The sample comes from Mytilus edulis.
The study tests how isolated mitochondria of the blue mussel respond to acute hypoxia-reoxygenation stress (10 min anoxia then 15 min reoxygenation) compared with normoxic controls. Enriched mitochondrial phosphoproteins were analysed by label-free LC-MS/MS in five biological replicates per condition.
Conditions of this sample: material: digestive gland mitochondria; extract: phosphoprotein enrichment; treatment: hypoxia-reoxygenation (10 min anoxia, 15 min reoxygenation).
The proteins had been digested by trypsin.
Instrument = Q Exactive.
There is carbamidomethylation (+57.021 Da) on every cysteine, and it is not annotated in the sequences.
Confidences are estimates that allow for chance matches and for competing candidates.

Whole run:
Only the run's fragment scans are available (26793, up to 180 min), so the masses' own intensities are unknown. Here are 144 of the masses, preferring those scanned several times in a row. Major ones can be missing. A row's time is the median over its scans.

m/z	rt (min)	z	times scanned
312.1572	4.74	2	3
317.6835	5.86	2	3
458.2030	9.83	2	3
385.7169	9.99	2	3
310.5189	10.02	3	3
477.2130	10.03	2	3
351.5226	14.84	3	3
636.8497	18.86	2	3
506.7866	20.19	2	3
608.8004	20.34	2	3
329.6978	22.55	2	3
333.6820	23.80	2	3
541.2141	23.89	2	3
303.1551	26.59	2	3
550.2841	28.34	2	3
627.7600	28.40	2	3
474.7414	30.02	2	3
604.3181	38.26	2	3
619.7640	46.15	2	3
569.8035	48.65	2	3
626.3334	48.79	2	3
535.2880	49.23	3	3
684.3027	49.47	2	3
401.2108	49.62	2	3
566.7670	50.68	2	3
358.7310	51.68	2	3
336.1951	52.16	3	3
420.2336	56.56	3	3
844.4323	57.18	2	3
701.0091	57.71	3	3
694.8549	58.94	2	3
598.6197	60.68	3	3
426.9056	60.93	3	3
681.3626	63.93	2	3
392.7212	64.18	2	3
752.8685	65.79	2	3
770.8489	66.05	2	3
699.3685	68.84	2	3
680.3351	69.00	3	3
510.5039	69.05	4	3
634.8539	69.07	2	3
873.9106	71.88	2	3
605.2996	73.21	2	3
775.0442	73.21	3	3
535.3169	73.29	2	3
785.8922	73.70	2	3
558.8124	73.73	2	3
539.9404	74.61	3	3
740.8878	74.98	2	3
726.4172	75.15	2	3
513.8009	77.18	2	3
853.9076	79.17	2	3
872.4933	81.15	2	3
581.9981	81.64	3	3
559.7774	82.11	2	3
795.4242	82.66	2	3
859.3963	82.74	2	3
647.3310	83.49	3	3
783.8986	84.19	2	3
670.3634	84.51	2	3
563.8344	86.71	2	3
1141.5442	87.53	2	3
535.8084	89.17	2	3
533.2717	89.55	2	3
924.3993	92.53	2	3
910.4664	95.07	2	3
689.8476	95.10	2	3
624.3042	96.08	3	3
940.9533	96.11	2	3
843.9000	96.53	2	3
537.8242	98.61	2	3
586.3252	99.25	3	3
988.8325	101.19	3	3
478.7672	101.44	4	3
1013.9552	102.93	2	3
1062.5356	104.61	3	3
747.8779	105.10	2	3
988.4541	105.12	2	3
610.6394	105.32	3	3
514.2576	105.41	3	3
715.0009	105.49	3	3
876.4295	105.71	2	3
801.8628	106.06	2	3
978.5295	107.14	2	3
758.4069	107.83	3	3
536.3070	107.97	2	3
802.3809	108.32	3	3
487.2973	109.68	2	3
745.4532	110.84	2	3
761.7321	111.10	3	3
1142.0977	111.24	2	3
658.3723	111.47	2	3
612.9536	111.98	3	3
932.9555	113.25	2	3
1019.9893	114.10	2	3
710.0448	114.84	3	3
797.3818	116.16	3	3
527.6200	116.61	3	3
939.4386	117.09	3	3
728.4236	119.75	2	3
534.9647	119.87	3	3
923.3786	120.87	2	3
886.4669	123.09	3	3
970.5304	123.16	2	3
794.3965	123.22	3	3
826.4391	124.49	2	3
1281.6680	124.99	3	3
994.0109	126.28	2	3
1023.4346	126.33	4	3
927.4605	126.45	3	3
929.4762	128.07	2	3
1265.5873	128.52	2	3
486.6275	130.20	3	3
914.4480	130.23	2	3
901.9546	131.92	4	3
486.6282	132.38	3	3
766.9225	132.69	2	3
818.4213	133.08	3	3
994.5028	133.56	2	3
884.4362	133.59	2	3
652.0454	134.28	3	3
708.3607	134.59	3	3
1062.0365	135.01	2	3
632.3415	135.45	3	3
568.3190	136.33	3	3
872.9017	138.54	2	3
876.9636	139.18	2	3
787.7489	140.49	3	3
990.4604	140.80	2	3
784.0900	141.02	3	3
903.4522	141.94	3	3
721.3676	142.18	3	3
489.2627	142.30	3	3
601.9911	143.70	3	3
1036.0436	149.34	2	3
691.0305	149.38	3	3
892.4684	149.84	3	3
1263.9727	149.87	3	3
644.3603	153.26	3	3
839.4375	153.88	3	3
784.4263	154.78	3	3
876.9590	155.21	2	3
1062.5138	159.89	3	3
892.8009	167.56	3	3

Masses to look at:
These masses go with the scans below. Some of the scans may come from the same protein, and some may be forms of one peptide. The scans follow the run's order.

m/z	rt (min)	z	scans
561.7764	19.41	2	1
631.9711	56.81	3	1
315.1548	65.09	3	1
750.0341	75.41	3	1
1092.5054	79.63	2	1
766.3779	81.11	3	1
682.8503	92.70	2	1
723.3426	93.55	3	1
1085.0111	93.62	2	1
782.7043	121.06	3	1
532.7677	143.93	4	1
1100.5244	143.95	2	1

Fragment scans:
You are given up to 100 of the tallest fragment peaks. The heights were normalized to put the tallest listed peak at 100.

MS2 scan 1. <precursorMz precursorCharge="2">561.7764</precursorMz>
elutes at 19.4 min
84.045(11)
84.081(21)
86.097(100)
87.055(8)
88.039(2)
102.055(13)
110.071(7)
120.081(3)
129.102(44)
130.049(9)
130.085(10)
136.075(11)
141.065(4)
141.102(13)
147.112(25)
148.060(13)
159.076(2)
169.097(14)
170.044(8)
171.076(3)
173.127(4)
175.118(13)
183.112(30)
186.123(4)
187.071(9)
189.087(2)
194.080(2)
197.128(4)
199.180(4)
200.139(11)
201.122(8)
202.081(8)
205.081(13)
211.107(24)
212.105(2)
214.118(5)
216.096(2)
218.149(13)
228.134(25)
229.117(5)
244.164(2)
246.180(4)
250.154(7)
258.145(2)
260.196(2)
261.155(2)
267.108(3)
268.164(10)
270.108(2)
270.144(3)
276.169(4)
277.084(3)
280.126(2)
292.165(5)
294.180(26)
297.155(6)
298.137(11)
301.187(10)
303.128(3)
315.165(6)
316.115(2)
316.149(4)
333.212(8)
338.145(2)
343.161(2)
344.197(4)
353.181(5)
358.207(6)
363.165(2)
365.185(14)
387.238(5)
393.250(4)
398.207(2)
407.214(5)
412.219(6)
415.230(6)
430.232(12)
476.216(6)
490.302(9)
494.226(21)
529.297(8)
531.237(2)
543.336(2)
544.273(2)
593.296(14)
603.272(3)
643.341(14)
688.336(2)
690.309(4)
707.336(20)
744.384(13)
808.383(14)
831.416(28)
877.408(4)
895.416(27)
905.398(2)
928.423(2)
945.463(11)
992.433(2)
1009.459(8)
Interpreted peaks:
mz,ion
147.112,y1
218.149,y2
365.185,y3
494.226,y4
593.296,y5
707.336,y6
808.383,y7
895.416,y8
1009.459,y9
228.134,b2
315.165,b3
905.398,b8
129.102,y1-H2O
130.085,y1-NH3
201.122,y2-NH3
301.187,y3-CH4SO
430.232,y4-CH4SO
476.216,y4-H2O
529.297,y5-CH4SO
643.341,y6-CH4SO
690.309,y6-NH3
744.384,y7-CH4SO
831.416,y8-CH4SO
877.408,y8-H2O
945.463,y9-CH4SO
992.433,y9-NH3
211.107,b2-NH3
298.137,b3-NH3
200.139,a2
171.076,ST-H2O internal
186.123,NV-CO internal
189.087,ST internal
202.081,NS internal
214.118,NV internal
216.096,TN internal
229.117,VE internal
277.084,EM(+15.99) internal
303.128,NST internal
343.161,NVE internal
84.045,imm. E-H2O
84.081,imm. K-NH3
86.097,imm. L/I
87.055,imm. N
102.055,imm. E
Proposed peptide: LNSTNVEM(+15.99)AK
Est. probability: 0.99

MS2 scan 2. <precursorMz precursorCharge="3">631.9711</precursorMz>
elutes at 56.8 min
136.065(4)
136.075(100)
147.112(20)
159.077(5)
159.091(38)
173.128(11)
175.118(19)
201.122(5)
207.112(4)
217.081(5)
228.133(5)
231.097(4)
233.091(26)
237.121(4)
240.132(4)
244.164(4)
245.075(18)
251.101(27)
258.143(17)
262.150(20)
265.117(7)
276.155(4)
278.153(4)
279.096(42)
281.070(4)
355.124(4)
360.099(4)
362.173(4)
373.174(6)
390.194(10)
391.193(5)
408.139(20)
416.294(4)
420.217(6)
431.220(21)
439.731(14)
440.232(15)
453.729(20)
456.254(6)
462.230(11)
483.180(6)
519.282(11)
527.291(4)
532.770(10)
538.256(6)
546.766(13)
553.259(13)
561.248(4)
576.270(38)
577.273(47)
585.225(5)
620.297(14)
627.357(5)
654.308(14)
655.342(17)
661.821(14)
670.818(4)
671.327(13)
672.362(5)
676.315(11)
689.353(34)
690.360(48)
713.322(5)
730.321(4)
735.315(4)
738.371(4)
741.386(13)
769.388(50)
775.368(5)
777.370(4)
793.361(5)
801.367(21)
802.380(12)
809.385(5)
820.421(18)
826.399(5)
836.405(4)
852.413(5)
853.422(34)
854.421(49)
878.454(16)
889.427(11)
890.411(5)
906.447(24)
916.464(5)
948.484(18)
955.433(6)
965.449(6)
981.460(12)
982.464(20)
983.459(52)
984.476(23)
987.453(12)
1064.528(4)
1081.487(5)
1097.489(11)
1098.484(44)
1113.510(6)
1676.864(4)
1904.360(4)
Interpreted peaks:
mz,ion
147.112,y1
276.155,y2
390.194,y3
553.259,y4
654.308,y5
801.367,y6
987.453,y7
456.254,b4
527.291,b5
655.342,b6
769.388,b7
906.447,b8
453.729,b8^2
546.766,b9^2
620.297,b10^2
670.818,b11^2
809.385,b13^2
258.143,y2-H2O
373.174,y3-NH3
889.427,b8-NH3
538.256,b9-NH3^2
661.821,b11-H2O^2
627.357,a6
878.454,a8
136.075,imm. Y
159.091,imm. W
Proposed peptide: ARVEAQNHWFTYNEK with an M+1 precursor
Est. probability: 0.99

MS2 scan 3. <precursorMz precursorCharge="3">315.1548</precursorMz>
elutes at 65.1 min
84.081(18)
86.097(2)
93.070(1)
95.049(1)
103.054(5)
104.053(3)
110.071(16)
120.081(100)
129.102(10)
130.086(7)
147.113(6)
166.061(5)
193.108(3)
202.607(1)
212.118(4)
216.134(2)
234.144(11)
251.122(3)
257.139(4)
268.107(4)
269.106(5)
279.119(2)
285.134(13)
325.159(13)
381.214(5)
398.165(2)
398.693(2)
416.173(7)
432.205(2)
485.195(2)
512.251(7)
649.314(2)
Interpreted peaks:
mz,ion
147.113,y1
234.144,y2
381.214,y3
512.251,y4
649.314,y5
325.159,y5^2
398.693,y6^2
432.205,b3
129.102,y1-H2O
130.086,y1-NH3
216.134,y2-H2O
257.139,FH-CO internal
269.106,HM internal
285.134,FH internal
416.173,FHM internal
84.081,imm. K-NH3
104.053,imm. M
110.071,imm. H
120.081,imm. F
Proposed peptide: FFHMFSK
Est. probability: 0.99

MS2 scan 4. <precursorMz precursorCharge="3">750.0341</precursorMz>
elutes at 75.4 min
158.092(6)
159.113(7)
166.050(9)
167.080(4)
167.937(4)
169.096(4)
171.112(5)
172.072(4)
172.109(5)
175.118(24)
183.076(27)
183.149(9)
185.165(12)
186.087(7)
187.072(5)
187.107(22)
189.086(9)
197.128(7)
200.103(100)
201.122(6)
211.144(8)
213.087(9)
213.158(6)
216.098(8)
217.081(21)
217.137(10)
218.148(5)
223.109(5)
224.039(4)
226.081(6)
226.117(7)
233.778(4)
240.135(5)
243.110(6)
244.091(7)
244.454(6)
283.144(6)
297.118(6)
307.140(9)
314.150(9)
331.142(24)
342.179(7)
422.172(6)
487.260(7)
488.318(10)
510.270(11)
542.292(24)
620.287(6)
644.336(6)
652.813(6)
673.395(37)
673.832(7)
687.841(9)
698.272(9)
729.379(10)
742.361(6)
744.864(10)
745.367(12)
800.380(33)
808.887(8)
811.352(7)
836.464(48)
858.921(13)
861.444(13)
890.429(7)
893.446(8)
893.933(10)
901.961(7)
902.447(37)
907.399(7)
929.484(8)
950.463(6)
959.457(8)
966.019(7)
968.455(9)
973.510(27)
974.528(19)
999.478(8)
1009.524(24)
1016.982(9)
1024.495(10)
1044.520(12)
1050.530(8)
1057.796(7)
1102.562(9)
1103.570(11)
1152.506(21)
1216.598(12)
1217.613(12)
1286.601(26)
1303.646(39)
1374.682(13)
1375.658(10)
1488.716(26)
Interpreted peaks:
mz,ion
175.118,y1
488.318,y4
673.395,y6
836.464,y7
973.510,y8
487.260,y8^2
1102.562,y9
1216.598,y10
1303.646,y11
1374.682,y12
687.841,y12^2
1488.716,y13
744.864,y13^2
858.921,y15^2
902.447,y16^2
1024.495,y18^2
200.103,b2
331.142,b3
158.092,y1-NH3
1286.601,y11-NH3
800.380,y14-H2O^2
893.446,y16-H2O^2
893.933,y16-NH3^2
950.463,y17-NH3^2
183.076,b2-NH3
172.109,a2
159.113,SV-CO internal
169.096,SV-H2O internal
186.087,NA internal
187.107,SV internal
201.122,LS internal
216.098,QS internal
244.091,Q(+0.98)N internal
745.367,y13^2 13C
1103.570,y9 13C
Proposed peptide: AQMLSVQ(+0.98)NASNEHYGQSLLR with an M+1 precursor
Est. probability: 0.85
Other possibilities: other (prob. 0.15)

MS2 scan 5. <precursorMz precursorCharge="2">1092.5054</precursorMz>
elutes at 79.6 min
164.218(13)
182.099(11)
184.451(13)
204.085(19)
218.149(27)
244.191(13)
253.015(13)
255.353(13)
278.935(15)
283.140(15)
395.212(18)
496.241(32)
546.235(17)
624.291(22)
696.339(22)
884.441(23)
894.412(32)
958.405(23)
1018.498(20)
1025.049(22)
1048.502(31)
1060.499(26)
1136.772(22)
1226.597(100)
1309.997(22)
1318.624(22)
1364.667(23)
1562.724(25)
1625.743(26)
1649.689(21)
Interpreted peaks:
mz,ion
218.149,y2
496.241,y4
624.291,y5
884.441,y7
1226.597,y11
1625.743,y14
283.140,b3
696.339,b6
958.405,b8
894.412,b8-CH4SO
1060.499,precursor-CH4SO^2
Proposed peptide: GPQLYHM(+15.99)DPSGTFIQYDAK
Est. probability: 0.90

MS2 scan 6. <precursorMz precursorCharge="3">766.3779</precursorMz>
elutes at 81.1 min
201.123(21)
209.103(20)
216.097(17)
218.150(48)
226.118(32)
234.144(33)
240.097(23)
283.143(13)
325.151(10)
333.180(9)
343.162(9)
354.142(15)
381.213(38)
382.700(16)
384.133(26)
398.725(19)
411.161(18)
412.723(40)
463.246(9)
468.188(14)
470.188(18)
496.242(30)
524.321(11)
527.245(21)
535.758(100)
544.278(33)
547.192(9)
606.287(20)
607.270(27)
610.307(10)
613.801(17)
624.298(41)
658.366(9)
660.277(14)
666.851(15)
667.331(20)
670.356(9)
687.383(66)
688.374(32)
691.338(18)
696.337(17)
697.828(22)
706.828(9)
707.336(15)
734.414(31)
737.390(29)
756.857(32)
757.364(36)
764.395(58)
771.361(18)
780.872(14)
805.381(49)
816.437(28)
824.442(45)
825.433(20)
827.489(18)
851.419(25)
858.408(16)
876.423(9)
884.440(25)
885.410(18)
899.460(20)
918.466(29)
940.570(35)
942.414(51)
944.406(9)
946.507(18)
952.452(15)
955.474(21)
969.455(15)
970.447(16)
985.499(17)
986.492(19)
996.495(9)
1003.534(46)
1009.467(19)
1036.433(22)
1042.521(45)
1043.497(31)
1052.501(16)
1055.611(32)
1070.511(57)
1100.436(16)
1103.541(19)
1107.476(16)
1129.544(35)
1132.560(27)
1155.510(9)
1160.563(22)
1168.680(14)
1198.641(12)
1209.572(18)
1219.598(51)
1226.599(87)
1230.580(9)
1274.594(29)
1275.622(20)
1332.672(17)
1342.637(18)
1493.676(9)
Interpreted peaks:
mz,ion
218.150,y2
333.180,y3
496.242,y4
624.298,y5
737.390,y6
884.440,y7
985.499,y8
1042.521,y9
1129.544,y10
1226.599,y11
613.801,y11^2
805.381,y14^2
524.321,b5
687.383,b6
824.442,b7
412.723,b7^2
955.474,b8
1070.511,b9
535.758,b9^2
706.828,b13^2
201.123,y2-NH3
606.287,y5-H2O
607.270,y5-NH3
1209.572,y11-NH3
670.356,b6-NH3
1052.501,b9-H2O
527.245,b9-NH3^2
697.828,b13-H2O^2
771.361,b14-H2O^2
343.162,PSGT internal
384.133,HMD internal
Proposed peptide: KGPQLYHMDPSGTFIQYDAK with an M+1 precursor
Est. probability: 0.99

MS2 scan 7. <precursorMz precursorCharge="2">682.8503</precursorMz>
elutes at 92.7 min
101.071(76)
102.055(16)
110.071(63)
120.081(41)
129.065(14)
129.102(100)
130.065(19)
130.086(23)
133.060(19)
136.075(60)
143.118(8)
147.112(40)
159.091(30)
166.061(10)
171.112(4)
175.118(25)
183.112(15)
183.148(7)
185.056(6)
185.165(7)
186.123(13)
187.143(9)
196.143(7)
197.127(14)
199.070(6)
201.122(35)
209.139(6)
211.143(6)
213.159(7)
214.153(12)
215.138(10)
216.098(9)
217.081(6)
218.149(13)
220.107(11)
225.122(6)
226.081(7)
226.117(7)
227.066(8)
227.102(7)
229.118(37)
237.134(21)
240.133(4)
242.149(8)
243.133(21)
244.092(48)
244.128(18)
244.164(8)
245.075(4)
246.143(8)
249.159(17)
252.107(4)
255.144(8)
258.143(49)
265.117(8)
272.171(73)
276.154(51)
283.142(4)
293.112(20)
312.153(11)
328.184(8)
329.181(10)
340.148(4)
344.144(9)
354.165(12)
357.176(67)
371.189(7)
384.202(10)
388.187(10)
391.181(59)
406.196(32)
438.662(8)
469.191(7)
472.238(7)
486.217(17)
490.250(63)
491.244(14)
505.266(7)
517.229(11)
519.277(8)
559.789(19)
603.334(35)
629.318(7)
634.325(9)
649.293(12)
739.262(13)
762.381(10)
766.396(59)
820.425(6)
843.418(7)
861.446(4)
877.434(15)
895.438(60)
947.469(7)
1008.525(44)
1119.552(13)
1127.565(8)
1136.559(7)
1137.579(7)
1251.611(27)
Interpreted peaks:
mz,ion
147.112,y1
276.154,y2
391.181,y3
490.250,y4
603.334,y5
766.396,y6
895.438,y7
1008.525,y8
1251.611,y10
229.118,b2
357.176,b3
129.102,y1-H2O
130.086,y1-NH3
258.143,y2-H2O
472.238,y4-H2O
877.434,y7-H2O
1119.552,y9-NH3
559.789,y9-H2O^2
340.148,b3-NH3
201.122,a2
329.181,a3
185.165,IV-CO internal
213.159,IV internal
214.153,QL-CO internal
215.138,LE-CO internal
216.098,DQ-CO internal
217.081,DE-CO internal
225.122,LE-H2O internal
227.066,DE-H2O internal
242.149,QL internal
243.133,LE internal
244.092,DQ internal
245.075,DE internal
265.117,EY-CO internal
293.112,EY internal
328.184,IVD internal
344.144,VDE internal
371.189,QLE internal
388.187,LEY-H2O internal
406.196,LEY internal
486.217,DQLE internal
505.266,EYIV internal
519.277,LEYI internal
101.071,imm. Q
102.055,imm. E
136.075,imm. Y
Proposed peptide: IDQLEYIVDEK
Est. probability: 0.99

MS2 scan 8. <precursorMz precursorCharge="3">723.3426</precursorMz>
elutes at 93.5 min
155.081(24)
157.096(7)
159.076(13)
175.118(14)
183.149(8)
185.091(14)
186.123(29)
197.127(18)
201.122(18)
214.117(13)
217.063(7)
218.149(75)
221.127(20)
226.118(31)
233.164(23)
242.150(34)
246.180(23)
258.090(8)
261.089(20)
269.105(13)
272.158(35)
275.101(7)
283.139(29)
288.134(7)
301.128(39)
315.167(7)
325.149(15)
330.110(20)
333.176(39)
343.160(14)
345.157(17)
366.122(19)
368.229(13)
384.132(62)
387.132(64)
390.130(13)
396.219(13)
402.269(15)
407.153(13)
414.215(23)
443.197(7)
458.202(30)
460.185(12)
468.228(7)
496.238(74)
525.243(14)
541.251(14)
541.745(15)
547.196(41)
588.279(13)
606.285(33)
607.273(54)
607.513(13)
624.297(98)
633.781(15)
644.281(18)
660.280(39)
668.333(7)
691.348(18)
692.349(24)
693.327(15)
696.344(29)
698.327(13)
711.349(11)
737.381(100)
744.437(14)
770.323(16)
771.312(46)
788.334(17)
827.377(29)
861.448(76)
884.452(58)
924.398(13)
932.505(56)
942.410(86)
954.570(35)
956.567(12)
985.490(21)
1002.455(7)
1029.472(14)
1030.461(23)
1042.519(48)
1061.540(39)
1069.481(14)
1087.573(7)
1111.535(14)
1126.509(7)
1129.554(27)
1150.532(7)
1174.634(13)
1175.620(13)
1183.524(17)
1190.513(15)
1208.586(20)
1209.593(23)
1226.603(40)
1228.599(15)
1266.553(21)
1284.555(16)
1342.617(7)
Compared with scan 5, the neutral mass is about 15.99 Da lighter. Shared peaks include scan 5's b3, b6, y2, y4, y5, y7 and y11. Shifted by that mass: that scan's b8 to 942.410.
Interpreted peaks:
mz,ion
218.149,y2
333.176,y3
496.238,y4
624.297,y5
737.381,y6
884.452,y7
985.490,y8
1042.519,y9
1129.554,y10
1226.603,y11
155.081,b2
283.139,b3
396.219,b4
696.344,b6
827.377,b7
942.410,b8
1183.524,b11
1284.555,b12
201.122,y2-NH3
315.167,y3-H2O
606.285,y5-H2O
607.273,y5-NH3
1111.535,y10-H2O
1208.586,y11-H2O
924.398,b8-H2O
1266.553,b12-H2O
633.781,b12-H2O^2
1002.455,b18-H2O^2
368.229,a4
157.096,PS-CO internal
159.076,GT internal
185.091,PS internal
226.118,PQ internal
242.150,QL internal
269.105,HM internal
301.128,YH internal
343.160,PSGT internal
384.132,HMD internal
407.153,QYD internal
414.215,LYH internal
547.196,YHMD internal
1209.593,y11-H2O 13C
Proposed peptide: GPQLYHMDPSGTFIQYDAK
Est. probability: 0.99

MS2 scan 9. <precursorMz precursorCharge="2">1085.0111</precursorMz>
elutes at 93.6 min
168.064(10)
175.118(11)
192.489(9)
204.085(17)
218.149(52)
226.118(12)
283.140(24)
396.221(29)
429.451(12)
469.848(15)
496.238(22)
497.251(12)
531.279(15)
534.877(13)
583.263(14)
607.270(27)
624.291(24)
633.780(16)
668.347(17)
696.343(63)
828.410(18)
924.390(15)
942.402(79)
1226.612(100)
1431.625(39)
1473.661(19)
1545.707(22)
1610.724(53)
Interpreted peaks:
mz,ion
218.149,y2
496.238,y4
624.291,y5
1226.612,y11
283.140,b3
396.221,b4
696.343,b6
942.402,b8
1431.625,b13
607.270,y5-NH3
924.390,b8-H2O
583.263,b11-H2O^2
633.780,b12-H2O^2
668.347,a6
226.118,PQ internal
Proposed peptide: GPQLYHMDPSGTFIQYDAK with an M+1 precursor
Est. probability: 0.90

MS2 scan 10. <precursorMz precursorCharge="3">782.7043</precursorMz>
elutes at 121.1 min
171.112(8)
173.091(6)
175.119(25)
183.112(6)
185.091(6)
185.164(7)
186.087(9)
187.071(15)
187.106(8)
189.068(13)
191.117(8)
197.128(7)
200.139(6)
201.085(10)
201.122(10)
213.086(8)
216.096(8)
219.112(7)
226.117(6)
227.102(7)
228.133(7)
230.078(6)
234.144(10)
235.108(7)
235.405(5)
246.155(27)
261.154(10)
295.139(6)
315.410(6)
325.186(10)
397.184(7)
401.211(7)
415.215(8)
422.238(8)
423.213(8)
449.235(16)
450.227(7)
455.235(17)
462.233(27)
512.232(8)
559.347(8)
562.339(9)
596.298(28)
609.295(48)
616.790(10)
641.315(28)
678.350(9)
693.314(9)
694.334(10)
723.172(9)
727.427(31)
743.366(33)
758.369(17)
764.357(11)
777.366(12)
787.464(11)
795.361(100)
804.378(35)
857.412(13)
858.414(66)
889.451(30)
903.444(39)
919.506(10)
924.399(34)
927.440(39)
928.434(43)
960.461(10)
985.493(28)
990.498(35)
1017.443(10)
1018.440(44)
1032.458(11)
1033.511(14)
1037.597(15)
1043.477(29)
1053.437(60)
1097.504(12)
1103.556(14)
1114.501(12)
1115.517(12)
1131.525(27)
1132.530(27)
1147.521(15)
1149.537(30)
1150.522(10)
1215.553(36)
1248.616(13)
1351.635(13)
Interpreted peaks:
mz,ion
261.154,y2
449.235,y4
596.298,y5
743.366,y6
857.412,y7
928.434,y8
1043.477,y9
1114.501,y10
1215.553,y11
189.068,b2
858.414,b8
1018.440,b9
1131.525,b10
616.790,b11^2
173.091,y3-NH3^2
1097.504,y10-NH3
228.133,GVA internal
1132.530,b10 13C
Proposed peptide: MGVADRLDCITADANFFSTNK
Est. probability: 0.90

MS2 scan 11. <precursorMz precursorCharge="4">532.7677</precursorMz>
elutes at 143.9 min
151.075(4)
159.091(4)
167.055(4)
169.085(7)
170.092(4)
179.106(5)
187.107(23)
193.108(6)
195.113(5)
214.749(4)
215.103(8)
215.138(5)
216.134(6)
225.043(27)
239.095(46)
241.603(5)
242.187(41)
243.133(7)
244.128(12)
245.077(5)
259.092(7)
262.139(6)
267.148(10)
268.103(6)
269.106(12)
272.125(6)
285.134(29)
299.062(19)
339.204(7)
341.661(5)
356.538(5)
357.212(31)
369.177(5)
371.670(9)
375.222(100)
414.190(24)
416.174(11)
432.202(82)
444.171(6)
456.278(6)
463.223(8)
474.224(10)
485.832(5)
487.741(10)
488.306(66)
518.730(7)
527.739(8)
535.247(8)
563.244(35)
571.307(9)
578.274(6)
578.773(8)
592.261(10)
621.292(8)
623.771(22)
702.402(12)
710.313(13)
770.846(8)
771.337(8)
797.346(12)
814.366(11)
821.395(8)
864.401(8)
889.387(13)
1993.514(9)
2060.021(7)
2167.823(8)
Interpreted peaks:
mz,ion
375.222,y3
488.306,y4
702.402,y6
432.202,b3
563.244,b4
710.313,b5
797.346,b6
463.223,b7^2
527.739,b8^2
592.261,b9^2
770.846,b12^2
357.212,y3-H2O
414.190,b3-H2O
518.730,b8-H2O^2
267.148,a2
535.247,a4
187.107,DV-CO internal
215.103,DV internal
215.138,EL-CO internal
216.134,SK internal
242.187,IK internal
243.133,EL internal
244.128,KD internal
245.077,ED internal
259.092,EE internal
269.106,HM internal
285.134,FH internal
416.174,FHM internal
456.278,DVIK internal
Proposed peptide: FFHMFSKEELEDVIKDI with an M+1 precursor
Est. probability: 0.98

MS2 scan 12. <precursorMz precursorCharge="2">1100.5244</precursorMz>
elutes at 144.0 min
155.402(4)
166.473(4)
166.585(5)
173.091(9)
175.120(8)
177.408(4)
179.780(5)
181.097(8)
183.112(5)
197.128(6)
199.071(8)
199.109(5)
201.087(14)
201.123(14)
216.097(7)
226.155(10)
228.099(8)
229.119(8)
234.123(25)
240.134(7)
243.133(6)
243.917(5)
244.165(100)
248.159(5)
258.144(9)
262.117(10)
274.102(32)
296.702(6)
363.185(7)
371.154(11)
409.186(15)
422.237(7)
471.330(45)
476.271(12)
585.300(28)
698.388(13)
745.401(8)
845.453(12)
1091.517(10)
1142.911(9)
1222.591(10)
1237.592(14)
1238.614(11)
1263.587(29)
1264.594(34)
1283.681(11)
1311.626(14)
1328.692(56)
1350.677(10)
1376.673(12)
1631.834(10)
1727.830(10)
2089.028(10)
Interpreted peaks:
mz,ion
422.237,y3
585.300,y4
698.388,y5
845.453,y6
1328.692,y11
262.117,b2
409.186,b3
258.144,y2-NH3
234.123,a2
1091.517,precursor-H2O^2
216.097,TGG internal
274.102,SAD internal
371.154,PSAD internal
Proposed peptide: NFFTGGTM(+15.99)PSADLFLYFQK
Est. probability: 0.90

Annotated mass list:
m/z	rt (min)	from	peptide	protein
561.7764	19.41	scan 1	LNSTNVEM(+15.99)AK	Proteasome subunit alpha type (A0A8S3PV36)
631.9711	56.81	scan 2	ARVEAQNHWFTYNEK with an M+1 precursor	Proteasome subunit alpha type (A0A8S3PV36)
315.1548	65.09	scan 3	FFHMFSK	Proteasome subunit alpha type (A0A8S3PV36)
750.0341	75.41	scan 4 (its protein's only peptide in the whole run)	AQMLSVQ(+0.98)NASNEHYGQSLLR with an M+1 precursor	Choline/ethanolamine transporter FLVCR1 (A0A8S3QGC6) (rests on one peptide)
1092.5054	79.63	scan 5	GPQLYHM(+15.99)DPSGTFIQYDAK	Proteasome subunit alpha type (A0A8S3PV36)
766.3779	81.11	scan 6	KGPQLYHMDPSGTFIQYDAK with an M+1 precursor	Proteasome subunit alpha type (A0A8S3PV36)
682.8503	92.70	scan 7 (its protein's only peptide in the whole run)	IDQLEYIVDEK	Choline/ethanolamine transporter FLVCR1 (A0A8S3QGC6) (rests on one peptide)
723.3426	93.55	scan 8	GPQLYHMDPSGTFIQYDAK	Proteasome subunit alpha type (A0A8S3PV36)
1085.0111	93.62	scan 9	GPQLYHMDPSGTFIQYDAK with an M+1 precursor	Proteasome subunit alpha type (A0A8S3PV36)
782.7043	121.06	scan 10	MGVADRLDCITADANFFSTNK	Uncharacterized protein (A0A8S3TVX0)
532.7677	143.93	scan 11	FFHMFSKEELEDVIKDI with an M+1 precursor	Proteasome subunit alpha type (A0A8S3PV36)
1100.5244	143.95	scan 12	NFFTGGTM(+15.99)PSADLFLYFQK	Uncharacterized protein (A0A8S3TVX0)

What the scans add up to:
- Scans 1, 2, 3, 5, 6, 8, 9 and 11: 6 peptides of Proteasome subunit alpha type (MEDL_2383, A0A8S3PV36). These scans cover residues 76-90, 133-152, 194-203 and 209-225 of its 225 residues.
- Scans 4 and 7: 2 peptides of Choline/ethanolamine transporter FLVCR1 (MEDL_7943, A0A8S3QGC6). These scans cover residues 256-275 and 476-486 of its 494 residues.
- Scans 10 and 12: 2 peptides of Uncharacterized protein (MEDL_50208, A0A8S3TVX0). These scans cover residues 156-176 and 238-256 of its 342 residues.